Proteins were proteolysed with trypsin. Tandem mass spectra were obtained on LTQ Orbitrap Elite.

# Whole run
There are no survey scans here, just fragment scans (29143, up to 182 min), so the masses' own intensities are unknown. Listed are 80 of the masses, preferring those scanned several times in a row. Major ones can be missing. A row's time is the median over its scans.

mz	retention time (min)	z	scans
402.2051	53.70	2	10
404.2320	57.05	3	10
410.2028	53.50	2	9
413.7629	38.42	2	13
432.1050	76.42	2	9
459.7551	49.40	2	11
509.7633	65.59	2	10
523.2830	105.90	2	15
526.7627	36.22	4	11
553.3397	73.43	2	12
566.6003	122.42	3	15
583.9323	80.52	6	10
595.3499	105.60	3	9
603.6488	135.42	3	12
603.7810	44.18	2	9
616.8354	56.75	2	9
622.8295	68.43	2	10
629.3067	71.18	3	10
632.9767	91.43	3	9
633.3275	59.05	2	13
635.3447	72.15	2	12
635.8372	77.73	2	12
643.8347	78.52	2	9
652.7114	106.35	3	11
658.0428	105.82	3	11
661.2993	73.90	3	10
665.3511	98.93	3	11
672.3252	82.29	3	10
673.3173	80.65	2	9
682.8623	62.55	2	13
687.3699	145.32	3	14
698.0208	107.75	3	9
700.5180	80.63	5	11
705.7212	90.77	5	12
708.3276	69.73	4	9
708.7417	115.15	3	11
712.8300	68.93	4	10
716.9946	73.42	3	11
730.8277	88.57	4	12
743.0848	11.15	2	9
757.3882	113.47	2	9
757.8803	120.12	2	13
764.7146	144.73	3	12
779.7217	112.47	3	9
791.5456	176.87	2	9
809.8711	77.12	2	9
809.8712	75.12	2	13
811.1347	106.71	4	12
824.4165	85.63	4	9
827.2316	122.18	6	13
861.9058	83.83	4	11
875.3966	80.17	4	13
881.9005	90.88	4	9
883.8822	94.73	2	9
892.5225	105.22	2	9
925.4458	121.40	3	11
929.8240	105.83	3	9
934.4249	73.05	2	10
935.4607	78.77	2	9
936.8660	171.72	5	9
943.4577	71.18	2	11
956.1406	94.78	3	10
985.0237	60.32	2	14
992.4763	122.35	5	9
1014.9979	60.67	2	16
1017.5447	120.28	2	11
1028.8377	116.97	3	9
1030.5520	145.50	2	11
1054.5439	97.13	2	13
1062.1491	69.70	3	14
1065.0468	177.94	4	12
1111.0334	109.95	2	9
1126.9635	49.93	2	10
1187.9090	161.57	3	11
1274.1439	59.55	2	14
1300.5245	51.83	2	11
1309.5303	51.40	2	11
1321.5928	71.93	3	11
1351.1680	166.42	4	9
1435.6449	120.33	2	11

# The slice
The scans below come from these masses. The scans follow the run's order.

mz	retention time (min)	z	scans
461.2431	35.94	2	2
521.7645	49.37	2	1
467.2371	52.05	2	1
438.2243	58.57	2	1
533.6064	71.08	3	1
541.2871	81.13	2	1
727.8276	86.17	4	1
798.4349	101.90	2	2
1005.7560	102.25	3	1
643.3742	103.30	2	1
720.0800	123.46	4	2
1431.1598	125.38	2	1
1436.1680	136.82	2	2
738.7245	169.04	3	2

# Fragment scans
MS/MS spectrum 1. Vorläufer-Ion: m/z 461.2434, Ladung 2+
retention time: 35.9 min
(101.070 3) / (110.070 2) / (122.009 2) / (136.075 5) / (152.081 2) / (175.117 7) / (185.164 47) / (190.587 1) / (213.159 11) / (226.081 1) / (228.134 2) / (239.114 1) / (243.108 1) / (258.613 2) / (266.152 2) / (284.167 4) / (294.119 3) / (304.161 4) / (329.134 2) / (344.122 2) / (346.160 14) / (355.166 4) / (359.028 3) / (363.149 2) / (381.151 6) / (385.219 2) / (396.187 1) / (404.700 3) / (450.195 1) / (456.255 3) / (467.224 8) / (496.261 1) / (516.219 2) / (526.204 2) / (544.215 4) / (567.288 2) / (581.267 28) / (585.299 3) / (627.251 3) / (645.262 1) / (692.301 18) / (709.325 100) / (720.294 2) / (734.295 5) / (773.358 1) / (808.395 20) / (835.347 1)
ID: LVQNYER, probability 99%
Explained peaks:
| m/z | ion |
|---|---|
| 101.070 | immonium Q |
| 136.075 | immonium Y |
| 175.117 | y1 |
| 185.164 | a2 |
| 213.159 | b2 |
| 228.134 | internal VQ |
| 243.108 | internal QN |
| 304.161 | y2 |
| 346.160 | y5-H2O 2+ |
| 355.166 | y5 2+ |
| 396.187 | y6-NH3 2+ |
| 404.700 | y6 2+ |
| 450.195 | y3-NH3 |
| 467.224 | y3 |
| 581.267 | y4 |
| 692.301 | y5-NH3 |
| 709.325 | y5 |
| 808.395 | y6 |

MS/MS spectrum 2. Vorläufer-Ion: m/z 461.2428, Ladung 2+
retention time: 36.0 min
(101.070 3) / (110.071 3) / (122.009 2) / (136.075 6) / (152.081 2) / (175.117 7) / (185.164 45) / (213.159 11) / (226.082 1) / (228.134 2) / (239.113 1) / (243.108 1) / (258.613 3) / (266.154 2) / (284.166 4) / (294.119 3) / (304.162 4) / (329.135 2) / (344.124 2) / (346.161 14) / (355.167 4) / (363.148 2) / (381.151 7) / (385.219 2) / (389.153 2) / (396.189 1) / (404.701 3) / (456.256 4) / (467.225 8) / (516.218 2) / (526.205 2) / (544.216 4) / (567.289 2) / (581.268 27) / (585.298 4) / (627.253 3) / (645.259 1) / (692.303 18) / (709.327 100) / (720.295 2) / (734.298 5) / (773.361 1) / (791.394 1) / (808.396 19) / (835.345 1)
The same precursor as scan 1 and at about the same time. Shared peaks include that scan's y1, y2, y3, y4, y5, y5 2+, y6 and y6 2+.
ID: LVQNYER, probability 99%
Explained peaks:
| m/z | ion |
|---|---|
| 101.070 | immonium Q |
| 136.075 | immonium Y |
| 175.117 | y1 |
| 185.164 | a2 |
| 213.159 | b2 |
| 228.134 | internal VQ |
| 243.108 | internal QN |
| 304.162 | y2 |
| 346.161 | y5-H2O 2+ |
| 355.167 | y5 2+ |
| 396.189 | y6-NH3 2+ |
| 404.701 | y6 2+ |
| 467.225 | y3 |
| 581.268 | y4 |
| 692.303 | y5-NH3 |
| 709.327 | y5 |
| 808.396 | y6 |

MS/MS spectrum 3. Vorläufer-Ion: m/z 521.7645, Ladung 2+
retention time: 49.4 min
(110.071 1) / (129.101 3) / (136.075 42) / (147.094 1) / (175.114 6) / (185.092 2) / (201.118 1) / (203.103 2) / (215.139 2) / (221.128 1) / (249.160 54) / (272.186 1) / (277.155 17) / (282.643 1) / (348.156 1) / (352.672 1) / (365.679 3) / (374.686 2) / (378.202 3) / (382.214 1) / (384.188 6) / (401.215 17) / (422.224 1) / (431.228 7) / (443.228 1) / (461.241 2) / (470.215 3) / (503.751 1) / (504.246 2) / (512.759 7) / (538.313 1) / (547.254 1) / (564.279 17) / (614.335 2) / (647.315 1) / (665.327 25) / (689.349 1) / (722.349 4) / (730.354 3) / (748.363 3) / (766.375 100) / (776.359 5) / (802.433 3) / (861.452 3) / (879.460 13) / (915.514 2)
ID: YLTTYPER, probability 99%
Explained peaks:
| m/z | ion |
|---|---|
| 136.075 | immonium Y |
| 185.092 | internal TT-H2O |
| 203.103 | internal TT |
| 215.139 | internal LT |
| 249.160 | a2 |
| 277.155 | b2 |
| 282.643 | y4 2+ |
| 374.686 | y6-H2O 2+ |
| 378.202 | b3 |
| 384.188 | y3-NH3 |
| 401.215 | y3 |
| 431.228 | y7-H2O 2+ |
| 461.241 | b4-H2O |
| 512.759 | prec-H2O 2+ |
| 547.254 | y4-NH3 |
| 564.279 | y4 |
| 647.315 | y5-H2O |
| 665.327 | y5 |
| 748.363 | y6-H2O |
| 766.375 | y6 |
| 861.452 | y7-H2O |
| 879.460 | y7 |

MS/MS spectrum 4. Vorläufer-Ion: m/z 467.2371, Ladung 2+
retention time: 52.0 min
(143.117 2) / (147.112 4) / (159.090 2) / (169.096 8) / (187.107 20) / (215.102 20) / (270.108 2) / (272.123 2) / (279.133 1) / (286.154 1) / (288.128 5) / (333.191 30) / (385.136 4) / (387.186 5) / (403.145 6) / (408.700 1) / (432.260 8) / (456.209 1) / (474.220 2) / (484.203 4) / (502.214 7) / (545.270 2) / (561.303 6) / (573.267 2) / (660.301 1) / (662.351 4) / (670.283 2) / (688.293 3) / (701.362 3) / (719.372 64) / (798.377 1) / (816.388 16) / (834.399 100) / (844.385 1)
ID: VDGTEVWK, probability 99%
Explained peaks:
| m/z | ion |
|---|---|
| 147.112 | y1 |
| 159.090 | immonium W |
| 187.107 | a2 |
| 215.102 | b2 |
| 272.123 | b3 |
| 286.154 | internal VW |
| 333.191 | y2 |
| 387.186 | internal GTEV |
| 403.145 | internal DGTE |
| 408.700 | y7-H2O 2+ |
| 432.260 | y3 |
| 474.220 | a5 |
| 484.203 | b5-H2O |
| 502.214 | b5 |
| 561.303 | y4 |
| 662.351 | y5 |
| 701.362 | y6-H2O |
| 719.372 | y6 |
| 816.388 | y7-H2O |
| 834.399 | y7 |

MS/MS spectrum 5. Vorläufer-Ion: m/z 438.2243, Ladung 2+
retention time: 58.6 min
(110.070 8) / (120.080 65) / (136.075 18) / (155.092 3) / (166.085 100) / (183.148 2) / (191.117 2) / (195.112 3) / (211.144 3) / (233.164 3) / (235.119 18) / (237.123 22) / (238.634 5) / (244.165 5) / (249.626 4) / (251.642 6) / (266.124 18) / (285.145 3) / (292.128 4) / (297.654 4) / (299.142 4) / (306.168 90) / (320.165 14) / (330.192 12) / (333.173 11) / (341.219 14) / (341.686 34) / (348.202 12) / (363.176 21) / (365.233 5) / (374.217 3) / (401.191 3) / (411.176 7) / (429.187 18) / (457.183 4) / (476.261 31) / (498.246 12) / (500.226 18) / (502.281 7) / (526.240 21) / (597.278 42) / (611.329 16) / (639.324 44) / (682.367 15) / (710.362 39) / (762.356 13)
ID: LPHQYAF, probability 98%
Explained peaks:
| m/z | ion |
|---|---|
| 110.070 | immonium H |
| 120.080 | immonium F |
| 136.075 | immonium Y |
| 166.085 | y1 |
| 183.148 | a2 |
| 211.144 | b2 |
| 235.119 | internal PH |
| 237.123 | y2 |
| 238.634 | b4 2+ |
| 266.124 | internal HQ |
| 292.128 | internal QY |
| 320.165 | b5 2+ |
| 330.192 | b3-H2O |
| 348.202 | b3 |
| 363.176 | internal PHQ |
| 429.187 | internal HQY |
| 476.261 | b4 |
| 500.226 | internal HQYA |
| 526.240 | internal PHQY |
| 597.278 | internal PHQYA |
| 611.329 | a5 |
| 639.324 | b5 |
| 682.367 | a6 |
| 710.362 | b6 |
| 762.356 | y6 |

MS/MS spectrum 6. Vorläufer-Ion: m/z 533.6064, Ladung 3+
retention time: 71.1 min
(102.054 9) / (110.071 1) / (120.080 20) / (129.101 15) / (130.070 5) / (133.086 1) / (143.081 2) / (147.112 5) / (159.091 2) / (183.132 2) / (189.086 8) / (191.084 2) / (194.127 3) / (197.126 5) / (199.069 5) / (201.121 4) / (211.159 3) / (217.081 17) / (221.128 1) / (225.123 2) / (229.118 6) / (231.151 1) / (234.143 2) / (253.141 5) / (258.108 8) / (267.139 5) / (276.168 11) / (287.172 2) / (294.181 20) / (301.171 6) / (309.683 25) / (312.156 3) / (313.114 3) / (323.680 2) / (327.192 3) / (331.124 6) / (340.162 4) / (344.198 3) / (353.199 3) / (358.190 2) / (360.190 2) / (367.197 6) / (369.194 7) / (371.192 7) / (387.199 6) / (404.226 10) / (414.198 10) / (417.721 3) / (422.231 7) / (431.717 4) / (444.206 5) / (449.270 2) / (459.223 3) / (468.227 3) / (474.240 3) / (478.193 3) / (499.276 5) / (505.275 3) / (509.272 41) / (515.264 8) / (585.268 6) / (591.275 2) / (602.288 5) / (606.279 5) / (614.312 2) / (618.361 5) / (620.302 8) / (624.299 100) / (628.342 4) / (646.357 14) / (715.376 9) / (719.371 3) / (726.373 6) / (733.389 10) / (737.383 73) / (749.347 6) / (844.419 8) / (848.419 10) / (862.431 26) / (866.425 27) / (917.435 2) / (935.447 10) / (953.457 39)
ID: FKQEISELDSQFK, probability 99%
Explained peaks:
| m/z | ion |
|---|---|
| 102.054 | immonium E |
| 120.080 | immonium F |
| 129.101 | y1-H2O |
| 147.112 | y1 |
| 189.086 | internal SE-CO |
| 201.121 | internal IS |
| 217.081 | internal SE |
| 229.118 | internal LD |
| 258.108 | internal QE |
| 267.139 | b4 2+ |
| 276.168 | b2 |
| 294.181 | y2 |
| 313.114 | internal DSQ-H2O |
| 323.680 | b5 2+ |
| 331.124 | internal DSQ |
| 358.190 | b6-H2O 2+ |
| 360.190 | y6-H2O 2+ |
| 367.197 | b6 2+ |
| 369.194 | y6 2+ |
| 371.192 | internal QEI |
| 387.199 | b3-NH3 |
| 404.226 | b3 |
| 431.717 | b7 2+ |
| 444.206 | internal LDSQ |
| 468.227 | y8-H2O 2+ |
| 478.193 | internal DSQF |
| 509.272 | y4 |
| 515.264 | b4-H2O |
| 618.361 | a5 |
| 624.299 | y5 |
| 628.342 | b5-H2O |
| 646.357 | b5 |
| 715.376 | b6-H2O |
| 719.371 | y6-H2O |
| 726.373 | y12 2+ |
| 733.389 | b6 |
| 737.383 | y6 |
| 844.419 | b7-H2O |
| 848.419 | y7-H2O |
| 862.431 | b7 |
| 866.425 | y7 |
| 935.447 | y8-H2O |
| 953.457 | y8 |

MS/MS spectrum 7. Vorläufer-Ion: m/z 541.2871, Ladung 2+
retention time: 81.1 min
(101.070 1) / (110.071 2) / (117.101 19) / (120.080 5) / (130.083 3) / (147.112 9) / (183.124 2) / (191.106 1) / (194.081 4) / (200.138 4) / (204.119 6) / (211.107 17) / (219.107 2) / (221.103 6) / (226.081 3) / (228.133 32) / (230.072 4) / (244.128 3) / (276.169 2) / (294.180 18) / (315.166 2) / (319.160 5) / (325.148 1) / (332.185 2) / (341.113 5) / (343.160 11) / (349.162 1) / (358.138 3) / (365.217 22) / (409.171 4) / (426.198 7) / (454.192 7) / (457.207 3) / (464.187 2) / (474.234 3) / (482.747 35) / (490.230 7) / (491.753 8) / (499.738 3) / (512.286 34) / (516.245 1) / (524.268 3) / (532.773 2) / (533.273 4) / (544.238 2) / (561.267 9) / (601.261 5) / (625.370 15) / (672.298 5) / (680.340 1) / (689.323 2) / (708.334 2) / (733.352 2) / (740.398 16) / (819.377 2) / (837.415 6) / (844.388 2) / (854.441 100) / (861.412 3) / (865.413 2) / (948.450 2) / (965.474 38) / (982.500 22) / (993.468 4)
ID: VQNDIFAFK, probability 99%
Explained peaks:
| m/z | ion |
|---|---|
| 101.070 | immonium Q |
| 120.080 | immonium F |
| 147.112 | y1 |
| 200.138 | a2 |
| 211.107 | b2-NH3 |
| 228.133 | b2 |
| 276.169 | y2-H2O |
| 294.180 | y2 |
| 325.148 | b3-NH3 |
| 343.160 | internal NDI |
| 358.138 | internal QND |
| 365.217 | y3 |
| 457.207 | b4 |
| 482.747 | y8-H2O 2+ |
| 490.230 | internal NDIF |
| 491.753 | y8 2+ |
| 512.286 | y4 |
| 532.773 | prec-NH3 2+ |
| 625.370 | y5 |
| 740.398 | y6 |
| 837.415 | y7-NH3 |
| 854.441 | y7 |
| 965.474 | y8-NH3 |
| 982.500 | y8 |

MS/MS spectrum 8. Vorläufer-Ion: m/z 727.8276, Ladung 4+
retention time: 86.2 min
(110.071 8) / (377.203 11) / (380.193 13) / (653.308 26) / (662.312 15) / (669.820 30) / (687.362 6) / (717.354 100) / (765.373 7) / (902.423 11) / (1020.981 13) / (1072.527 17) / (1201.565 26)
ID: NWVERNSYSC(+45.99)SVVHEGLHNHHT(+27.99)TK, probability 20%; alternatively NWVERNSYSC(+45.99)SVVHEGLHNHHTT(+27.99)K, probability 20%
The peaks do not settle the modification site.
Explained peaks (best match):
| m/z | ion |
|---|---|
| 110.071 | immonium H |
| 377.203 | y3 |
| 669.820 | y11 2+ |
| 902.423 | y7 |
| 1072.527 | y9 |
| 1201.565 | y10 |

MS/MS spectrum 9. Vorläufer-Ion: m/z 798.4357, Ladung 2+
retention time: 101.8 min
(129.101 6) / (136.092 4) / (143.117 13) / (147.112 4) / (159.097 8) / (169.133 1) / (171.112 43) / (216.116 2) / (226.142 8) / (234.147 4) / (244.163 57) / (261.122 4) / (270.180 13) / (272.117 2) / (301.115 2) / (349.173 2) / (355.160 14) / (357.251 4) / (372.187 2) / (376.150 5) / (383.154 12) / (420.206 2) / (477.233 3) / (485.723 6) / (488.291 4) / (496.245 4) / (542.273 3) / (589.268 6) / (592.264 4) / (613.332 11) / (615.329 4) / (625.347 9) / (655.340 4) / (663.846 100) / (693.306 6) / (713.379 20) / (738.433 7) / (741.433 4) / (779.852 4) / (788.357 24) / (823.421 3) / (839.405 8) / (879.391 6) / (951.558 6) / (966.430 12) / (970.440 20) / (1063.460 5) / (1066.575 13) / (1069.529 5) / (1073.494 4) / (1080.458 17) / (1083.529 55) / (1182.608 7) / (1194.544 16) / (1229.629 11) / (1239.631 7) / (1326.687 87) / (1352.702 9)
ID: AVVPYDNVLHMIPK, probability 99%
Explained peaks:
| m/z | ion |
|---|---|
| 129.101 | y1-H2O |
| 143.117 | a2 |
| 147.112 | y1 |
| 171.112 | b2 |
| 244.163 | y2 |
| 261.122 | internal PY |
| 270.180 | b3 |
| 357.251 | y3 |
| 376.150 | internal PYD |
| 488.291 | y4 |
| 615.329 | y10 2+ |
| 625.347 | y5 |
| 655.340 | y11-NH3 2+ |
| 663.846 | y11 2+ |
| 713.379 | y12 2+ |
| 738.433 | y6 |
| 951.558 | y8 |
| 1066.575 | y9 |
| 1229.629 | y10 |
| 1239.631 | b11 |
| 1326.687 | y11 |
| 1352.702 | b12 |

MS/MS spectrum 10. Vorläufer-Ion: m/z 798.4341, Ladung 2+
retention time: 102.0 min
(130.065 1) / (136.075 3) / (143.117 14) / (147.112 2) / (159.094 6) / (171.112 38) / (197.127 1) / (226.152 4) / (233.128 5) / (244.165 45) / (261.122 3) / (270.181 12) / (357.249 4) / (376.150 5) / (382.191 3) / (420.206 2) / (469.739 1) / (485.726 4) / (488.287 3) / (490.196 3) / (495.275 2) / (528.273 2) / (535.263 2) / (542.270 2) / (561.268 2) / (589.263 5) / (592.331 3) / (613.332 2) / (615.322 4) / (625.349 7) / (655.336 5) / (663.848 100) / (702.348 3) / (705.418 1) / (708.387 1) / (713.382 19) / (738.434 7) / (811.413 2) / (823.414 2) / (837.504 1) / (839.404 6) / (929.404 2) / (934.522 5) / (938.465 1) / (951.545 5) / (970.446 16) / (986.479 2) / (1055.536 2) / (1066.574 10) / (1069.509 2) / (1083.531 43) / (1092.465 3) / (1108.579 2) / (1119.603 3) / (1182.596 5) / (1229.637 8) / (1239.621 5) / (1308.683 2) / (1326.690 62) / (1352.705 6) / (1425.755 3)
Same precursor as scan 9 and at about the same time. Shared peaks include that scan's y6, y8, y9, y10, y10 2+, y11, y11 2+ and y12 2+.
ID: AVVPYDNVLHMIPK, probability 99%
Explained peaks:
| m/z | ion |
|---|---|
| 136.075 | immonium Y |
| 143.117 | a2 |
| 147.112 | y1 |
| 171.112 | b2 |
| 197.127 | internal VP |
| 233.128 | internal PY-CO |
| 244.165 | y2 |
| 261.122 | internal PY |
| 270.181 | b3 |
| 357.249 | y3 |
| 376.150 | internal PYD |
| 382.191 | internal LHM |
| 488.287 | y4 |
| 490.196 | internal PYDN |
| 495.275 | internal LHMI |
| 589.263 | internal PYDNV |
| 615.322 | y10 2+ |
| 625.349 | y5 |
| 655.336 | y11-NH3 2+ |
| 663.848 | y11 2+ |
| 702.348 | internal PYDNVL |
| 713.382 | y12 2+ |
| 738.434 | y6 |
| 837.504 | y7 |
| 934.522 | y8-NH3 |
| 951.545 | y8 |
| 1066.574 | y9 |
| 1108.579 | b10 |
| 1229.637 | y10 |
| 1239.621 | b11 |
| 1308.683 | y11-H2O |
| 1326.690 | y11 |
| 1352.705 | b12 |
| 1425.755 | y12 |

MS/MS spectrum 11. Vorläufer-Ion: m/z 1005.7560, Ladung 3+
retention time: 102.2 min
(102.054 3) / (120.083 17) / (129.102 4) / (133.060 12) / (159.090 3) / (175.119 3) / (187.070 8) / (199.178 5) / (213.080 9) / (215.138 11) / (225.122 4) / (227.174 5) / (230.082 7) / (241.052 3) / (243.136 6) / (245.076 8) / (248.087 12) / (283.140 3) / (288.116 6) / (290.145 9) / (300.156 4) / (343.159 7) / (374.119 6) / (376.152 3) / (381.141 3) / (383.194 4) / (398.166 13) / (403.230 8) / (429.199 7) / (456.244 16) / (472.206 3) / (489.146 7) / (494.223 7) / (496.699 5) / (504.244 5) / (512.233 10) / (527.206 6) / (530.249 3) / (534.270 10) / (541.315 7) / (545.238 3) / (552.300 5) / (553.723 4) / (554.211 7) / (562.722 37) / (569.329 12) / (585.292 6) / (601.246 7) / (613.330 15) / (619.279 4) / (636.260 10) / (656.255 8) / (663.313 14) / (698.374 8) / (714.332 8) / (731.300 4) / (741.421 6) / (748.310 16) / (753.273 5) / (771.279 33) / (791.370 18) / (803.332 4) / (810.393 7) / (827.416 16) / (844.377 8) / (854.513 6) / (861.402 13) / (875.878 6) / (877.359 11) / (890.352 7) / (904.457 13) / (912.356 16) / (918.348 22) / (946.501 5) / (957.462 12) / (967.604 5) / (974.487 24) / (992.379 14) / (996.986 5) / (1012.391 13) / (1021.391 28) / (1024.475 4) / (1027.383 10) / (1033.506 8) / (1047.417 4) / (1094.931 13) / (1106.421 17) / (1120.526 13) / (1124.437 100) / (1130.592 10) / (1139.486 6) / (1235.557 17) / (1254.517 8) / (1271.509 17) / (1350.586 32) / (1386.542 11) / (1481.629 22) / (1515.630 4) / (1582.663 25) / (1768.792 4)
ID: LIDNIEEFPNADEEDFPDYKDEEDN, probability 99%
Explained peaks:
| m/z | ion |
|---|---|
| 102.054 | immonium E |
| 120.083 | immonium F |
| 133.060 | y1 |
| 187.070 | internal AD |
| 199.178 | a2 |
| 215.138 | internal IE-CO |
| 225.122 | internal IE-H2O |
| 227.174 | b2 |
| 230.082 | y2-H2O |
| 243.136 | internal IE |
| 245.076 | internal DE |
| 248.087 | y2 |
| 283.140 | internal PNA |
| 343.159 | internal IDN |
| 374.119 | internal DEE |
| 376.152 | internal PDY |
| 398.166 | internal PNAD |
| 456.244 | b4 |
| 472.206 | internal DNIE |
| 489.146 | y4-NH3 |
| 504.244 | internal PDYK |
| 527.206 | internal PNADE |
| 552.300 | b5-NH3 |
| 553.723 | y9-H2O 2+ |
| 554.211 | y9-NH3 2+ |
| 562.722 | y9 2+ |
| 569.329 | b5 |
| 636.260 | y10 2+ |
| 656.255 | internal PNADEE |
| 698.374 | b6 |
| 748.310 | internal PDYKDE |
| 810.393 | b7-NH3 |
| 827.416 | b7 |
| 912.356 | y7 |
| 957.462 | b8-NH3 |
| 974.487 | b8 |
| 1012.391 | y17-H2O 2+ |
| 1021.391 | y17 2+ |
| 1027.383 | y8 |
| 1094.931 | y18 2+ |
| 1106.421 | y9-H2O |
| 1124.437 | y9 |
| 1271.509 | y10 |
| 1386.542 | y11 |

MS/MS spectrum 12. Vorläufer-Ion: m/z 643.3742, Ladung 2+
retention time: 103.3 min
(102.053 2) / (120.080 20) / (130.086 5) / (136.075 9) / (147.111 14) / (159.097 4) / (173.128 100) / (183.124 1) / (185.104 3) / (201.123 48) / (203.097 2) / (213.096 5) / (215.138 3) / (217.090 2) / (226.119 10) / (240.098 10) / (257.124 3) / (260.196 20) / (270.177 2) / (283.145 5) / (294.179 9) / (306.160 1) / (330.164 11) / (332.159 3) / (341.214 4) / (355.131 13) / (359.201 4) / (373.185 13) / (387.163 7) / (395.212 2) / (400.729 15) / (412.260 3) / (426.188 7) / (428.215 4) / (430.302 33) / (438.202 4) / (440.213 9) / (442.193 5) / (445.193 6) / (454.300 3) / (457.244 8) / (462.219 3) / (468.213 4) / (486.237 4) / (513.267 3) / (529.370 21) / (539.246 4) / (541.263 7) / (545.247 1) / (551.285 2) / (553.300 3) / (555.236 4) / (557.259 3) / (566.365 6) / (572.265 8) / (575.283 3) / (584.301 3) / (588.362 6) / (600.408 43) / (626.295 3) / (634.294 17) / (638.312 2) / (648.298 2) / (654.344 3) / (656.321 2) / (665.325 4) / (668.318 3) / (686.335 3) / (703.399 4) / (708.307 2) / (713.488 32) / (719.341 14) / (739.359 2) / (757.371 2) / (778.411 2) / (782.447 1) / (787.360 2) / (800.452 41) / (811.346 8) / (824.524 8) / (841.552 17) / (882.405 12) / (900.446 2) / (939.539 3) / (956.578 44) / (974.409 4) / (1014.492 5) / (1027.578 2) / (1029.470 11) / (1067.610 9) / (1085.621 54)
ID: SLEDQLAVGILK, probability 99%
Explained peaks:
| m/z | ion |
|---|---|
| 130.086 | y1-NH3 |
| 147.111 | y1 |
| 173.128 | a2 |
| 201.123 | b2 |
| 260.196 | y2 |
| 330.164 | b3 |
| 428.215 | internal DQLA |
| 430.302 | y4 |
| 445.193 | b4 |
| 529.370 | y5 |
| 555.236 | b5-H2O |
| 600.408 | y6 |
| 668.318 | b6-H2O |
| 686.335 | b6 |
| 713.488 | y7 |
| 739.359 | b7-H2O |
| 757.371 | b7 |
| 824.524 | y8-NH3 |
| 841.552 | y8 |
| 956.578 | y9 |
| 1067.610 | y10-H2O |
| 1085.621 | y10 |

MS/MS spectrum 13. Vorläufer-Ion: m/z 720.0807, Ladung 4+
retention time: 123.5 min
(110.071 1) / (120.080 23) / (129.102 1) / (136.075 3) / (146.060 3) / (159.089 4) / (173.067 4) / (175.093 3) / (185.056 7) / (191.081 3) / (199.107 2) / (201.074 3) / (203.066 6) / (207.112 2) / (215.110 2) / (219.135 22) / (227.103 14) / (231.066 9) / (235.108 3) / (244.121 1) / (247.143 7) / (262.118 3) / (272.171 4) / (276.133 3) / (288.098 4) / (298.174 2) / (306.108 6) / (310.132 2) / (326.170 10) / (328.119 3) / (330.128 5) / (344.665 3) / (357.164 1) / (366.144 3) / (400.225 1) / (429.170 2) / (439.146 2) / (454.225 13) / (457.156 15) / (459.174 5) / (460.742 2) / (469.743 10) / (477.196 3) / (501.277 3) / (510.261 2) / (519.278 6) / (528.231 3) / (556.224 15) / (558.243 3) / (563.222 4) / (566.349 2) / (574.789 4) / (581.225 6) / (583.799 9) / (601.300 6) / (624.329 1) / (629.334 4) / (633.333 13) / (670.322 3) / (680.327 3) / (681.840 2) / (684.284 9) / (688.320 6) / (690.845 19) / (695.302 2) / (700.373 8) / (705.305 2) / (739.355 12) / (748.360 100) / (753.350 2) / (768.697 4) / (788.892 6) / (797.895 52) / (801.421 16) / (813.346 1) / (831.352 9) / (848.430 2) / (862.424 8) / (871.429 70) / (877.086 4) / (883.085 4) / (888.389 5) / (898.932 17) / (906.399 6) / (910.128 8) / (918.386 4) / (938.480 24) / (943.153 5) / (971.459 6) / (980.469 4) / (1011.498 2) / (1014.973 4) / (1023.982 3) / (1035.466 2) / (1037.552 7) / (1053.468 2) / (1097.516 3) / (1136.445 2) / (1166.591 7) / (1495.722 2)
ID: DDPEVQFSW(+31.99)FVDDVEVHTAQTQPR, probability 90%
Explained peaks:
| m/z | ion |
|---|---|
| 110.071 | immonium H |
| 120.080 | immonium F |
| 159.089 | immonium W |
| 199.107 | internal PE-CO |
| 203.066 | a2 |
| 207.112 | internal FS-CO |
| 227.103 | internal PE |
| 235.108 | internal FS |
| 247.143 | internal FV |
| 272.171 | y2 |
| 276.133 | internal QF |
| 288.098 | internal SW(+31.99)-H2O |
| 306.108 | internal SW(+31.99) |
| 326.170 | internal PEV |
| 330.128 | internal VDD |
| 366.144 | internal W(+31.99)F |
| 400.225 | y3 |
| 439.146 | b4-H2O |
| 457.156 | b4 |
| 459.174 | internal DDVE |
| 460.742 | y8-H2O 2+ |
| 469.743 | y8 2+ |
| 477.196 | internal FVDD |
| 501.277 | y4 |
| 519.278 | y9 2+ |
| 528.231 | a5 |
| 556.224 | b5 |
| 574.789 | y10-H2O 2+ |
| 583.799 | y10 2+ |
| 601.300 | internal PEVQF |
| 624.329 | y11-H2O 2+ |
| 629.334 | y5 |
| 633.333 | y11 2+ |
| 681.840 | y12-H2O 2+ |
| 684.284 | b6 |
| 690.845 | y12 2+ |
| 700.373 | y6 |
| 739.355 | y13-H2O 2+ |
| 748.360 | y13 2+ |
| 788.892 | y14-H2O 2+ |
| 797.895 | y14 2+ |
| 801.421 | y7 |
| 813.346 | b7-H2O |
| 831.352 | b7 |
| 862.424 | y15-H2O 2+ |
| 871.429 | y15 2+ |
| 883.085 | y22 3+ |
| 918.386 | b8 |
| 938.480 | y8 |
| 971.459 | y16-H2O 2+ |
| 980.469 | y16 2+ |
| 1014.973 | y17-H2O 2+ |
| 1023.982 | y17 2+ |
| 1037.552 | y9 |
| 1097.516 | y18 2+ |
| 1136.445 | b9 |
| 1166.591 | y10 |
| 1495.722 | y13 |

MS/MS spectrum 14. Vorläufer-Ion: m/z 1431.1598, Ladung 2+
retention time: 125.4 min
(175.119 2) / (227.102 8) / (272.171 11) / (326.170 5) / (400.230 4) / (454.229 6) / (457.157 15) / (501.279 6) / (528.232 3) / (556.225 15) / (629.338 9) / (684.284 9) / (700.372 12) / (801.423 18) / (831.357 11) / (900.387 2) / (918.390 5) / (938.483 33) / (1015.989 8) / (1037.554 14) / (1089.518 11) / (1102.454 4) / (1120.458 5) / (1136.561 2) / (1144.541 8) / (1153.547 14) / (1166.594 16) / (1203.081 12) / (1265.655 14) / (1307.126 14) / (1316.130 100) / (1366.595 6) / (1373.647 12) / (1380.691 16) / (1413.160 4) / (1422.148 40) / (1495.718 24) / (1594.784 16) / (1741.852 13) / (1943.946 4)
Compared with scan 13, this peptide measures about 15.99 Da lighter. Recurring here: that scan's y4, y5, y6, y7, y8, y9, y10 and y13. Shifted by that mass, divided by the ion's charge: that scan's b9 to 1120.458, y17 2+ to 1015.989, y18 2+ to 1089.518.
ID: DDPEVQFSW(+15.99)FVDDVEVHTAQTQPR, probability 90%
Explained peaks:
| m/z | ion |
|---|---|
| 175.119 | y1 |
| 227.102 | internal PE |
| 272.171 | y2 |
| 326.170 | internal PEV |
| 400.230 | y3 |
| 454.229 | internal PEVQ |
| 457.157 | b4 |
| 501.279 | y4 |
| 528.232 | a5 |
| 556.225 | b5 |
| 629.338 | y5 |
| 684.284 | b6 |
| 700.372 | y6 |
| 801.423 | y7 |
| 831.357 | b7 |
| 918.390 | b8 |
| 938.483 | y8 |
| 1015.989 | y17 2+ |
| 1037.554 | y9 |
| 1089.518 | y18 2+ |
| 1102.454 | b9-H2O |
| 1120.458 | b9 |
| 1144.541 | y19-H2O 2+ |
| 1153.547 | y19 2+ |
| 1166.594 | y10 |
| 1203.081 | y20 2+ |
| 1265.655 | y11 |
| 1307.126 | y22-H2O 2+ |
| 1316.130 | y22 2+ |
| 1366.595 | b11 |
| 1373.647 | y23 2+ |
| 1380.691 | y12 |
| 1422.148 | prec-H2O 2+ |
| 1495.718 | y13 |
| 1594.784 | y14 |
| 1741.852 | y15 |

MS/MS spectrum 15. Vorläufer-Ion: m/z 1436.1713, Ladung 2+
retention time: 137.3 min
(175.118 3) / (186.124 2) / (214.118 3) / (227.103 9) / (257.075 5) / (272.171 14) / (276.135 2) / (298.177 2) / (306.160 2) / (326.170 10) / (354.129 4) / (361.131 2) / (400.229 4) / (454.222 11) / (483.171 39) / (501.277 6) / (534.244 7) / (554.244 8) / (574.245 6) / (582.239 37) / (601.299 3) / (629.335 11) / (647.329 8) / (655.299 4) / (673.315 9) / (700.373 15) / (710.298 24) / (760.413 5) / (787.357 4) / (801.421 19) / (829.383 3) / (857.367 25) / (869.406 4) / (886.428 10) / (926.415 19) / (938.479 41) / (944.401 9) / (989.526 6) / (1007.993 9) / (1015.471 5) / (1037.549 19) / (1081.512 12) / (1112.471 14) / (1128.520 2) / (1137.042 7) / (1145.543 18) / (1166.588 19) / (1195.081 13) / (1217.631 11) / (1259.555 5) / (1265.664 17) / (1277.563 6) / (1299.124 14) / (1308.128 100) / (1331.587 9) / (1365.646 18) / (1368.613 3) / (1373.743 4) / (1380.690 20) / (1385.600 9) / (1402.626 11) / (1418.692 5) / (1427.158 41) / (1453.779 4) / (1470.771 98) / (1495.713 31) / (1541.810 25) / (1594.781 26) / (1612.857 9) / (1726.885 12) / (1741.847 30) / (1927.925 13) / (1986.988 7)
Against scan 13, the neutral mass is about 5.97 Da lighter. Shared peaks include scan 13's y4, y5, y6, y7, y8, y9, y10 and y13.
ID: (+26.02)-DDPEVQFSWFVDDVEVHTAQTQPR, probability 90%
Explained peaks:
| m/z | ion |
|---|---|
| 175.118 | y1 |
| 227.103 | internal PE |
| 257.075 | b2 |
| 272.171 | y2 |
| 276.135 | internal QF |
| 326.170 | internal PEV |
| 354.129 | b3 |
| 400.229 | y3 |
| 483.171 | b4 |
| 501.277 | y4 |
| 554.244 | a5 |
| 582.239 | b5 |
| 601.299 | internal PEVQF |
| 629.335 | y5 |
| 700.373 | y6 |
| 710.298 | b6 |
| 801.421 | y7 |
| 857.367 | b7 |
| 938.479 | y8 |
| 944.401 | b8 |
| 1037.549 | y9 |
| 1081.512 | y18 2+ |
| 1112.471 | b9-H2O |
| 1137.042 | y19-NH3 2+ |
| 1145.543 | y19 2+ |
| 1166.588 | y10 |
| 1195.081 | y20 2+ |
| 1265.664 | y11 |
| 1299.124 | y22-H2O 2+ |
| 1308.128 | y22 2+ |
| 1365.646 | y23 2+ |
| 1380.690 | y12 |
| 1427.158 | prec-H2O 2+ |
| 1495.713 | y13 |
| 1594.781 | y14 |
| 1741.847 | y15 |
| 1927.925 | y16 |

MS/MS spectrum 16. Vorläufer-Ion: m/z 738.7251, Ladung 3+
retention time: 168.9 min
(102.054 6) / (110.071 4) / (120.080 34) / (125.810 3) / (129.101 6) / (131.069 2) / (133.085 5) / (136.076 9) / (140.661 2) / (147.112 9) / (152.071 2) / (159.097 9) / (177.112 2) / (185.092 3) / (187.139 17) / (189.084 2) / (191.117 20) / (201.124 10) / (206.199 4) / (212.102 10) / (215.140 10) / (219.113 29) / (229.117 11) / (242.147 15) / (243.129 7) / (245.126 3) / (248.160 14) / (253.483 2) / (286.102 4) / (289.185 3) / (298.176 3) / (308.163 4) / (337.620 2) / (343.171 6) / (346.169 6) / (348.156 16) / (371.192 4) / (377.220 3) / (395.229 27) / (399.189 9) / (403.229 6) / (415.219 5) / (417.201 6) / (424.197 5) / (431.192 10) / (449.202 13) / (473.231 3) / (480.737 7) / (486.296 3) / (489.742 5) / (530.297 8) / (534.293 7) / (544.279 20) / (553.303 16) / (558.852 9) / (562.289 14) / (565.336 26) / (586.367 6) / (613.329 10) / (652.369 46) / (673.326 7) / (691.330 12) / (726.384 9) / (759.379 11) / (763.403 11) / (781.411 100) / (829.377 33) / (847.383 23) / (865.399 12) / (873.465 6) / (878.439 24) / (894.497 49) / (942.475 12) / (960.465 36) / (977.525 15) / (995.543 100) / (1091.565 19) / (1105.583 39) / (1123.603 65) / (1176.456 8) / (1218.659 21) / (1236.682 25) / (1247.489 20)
ID: FAETLESSIIQTIESGLFTK, probability 99%
Explained peaks:
| m/z | ion |
|---|---|
| 102.054 | immonium E |
| 120.080 | immonium F |
| 129.101 | y1-H2O |
| 147.112 | y1 |
| 191.117 | a2 |
| 201.124 | internal SI |
| 215.140 | internal TL |
| 219.113 | b2 |
| 248.160 | y2 |
| 348.156 | b3 |
| 377.220 | y3-H2O |
| 395.229 | y3 |
| 415.219 | internal AETL |
| 417.201 | internal LESS |
| 431.192 | b4-H2O |
| 449.202 | b4 |
| 534.293 | a5 |
| 544.279 | b5-H2O |
| 553.303 | y10-H2O 2+ |
| 562.289 | b5 |
| 565.336 | y5 |
| 652.369 | y6 |
| 673.326 | b6-H2O |
| 691.330 | b6 |
| 763.403 | y7-H2O |
| 781.411 | y7 |
| 847.383 | b8-H2O |
| 865.399 | b8 |
| 894.497 | y8 |
| 960.465 | b9-H2O |
| 977.525 | y9-H2O |
| 995.543 | y9 |
| 1091.565 | b10 |
| 1105.583 | y10-H2O |
| 1123.603 | y10 |
| 1236.682 | y11 |

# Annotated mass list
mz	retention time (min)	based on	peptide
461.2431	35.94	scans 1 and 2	LVQNYER
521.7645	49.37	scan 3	YLTTYPER
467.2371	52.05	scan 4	VDGTEVWK
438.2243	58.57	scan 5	LPHQYAF
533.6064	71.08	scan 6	FKQEISELDSQFK
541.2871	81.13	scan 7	VQNDIFAFK
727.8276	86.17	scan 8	NWVERNSYSC(+45.99)SVVHEGLHNHHT(+27.99)TK (only a guess)
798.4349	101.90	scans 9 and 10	AVVPYDNVLHMIPK
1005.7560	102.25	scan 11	LIDNIEEFPNADEEDFPDYKDEEDN
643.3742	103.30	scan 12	SLEDQLAVGILK
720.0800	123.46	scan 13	DDPEVQFSW(+31.99)FVDDVEVHTAQTQPR
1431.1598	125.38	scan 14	DDPEVQFSW(+15.99)FVDDVEVHTAQTQPR
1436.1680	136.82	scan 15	(+26.02)-DDPEVQFSWFVDDVEVHTAQTQPR
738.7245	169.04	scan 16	FAETLESSIIQTIESGLFTK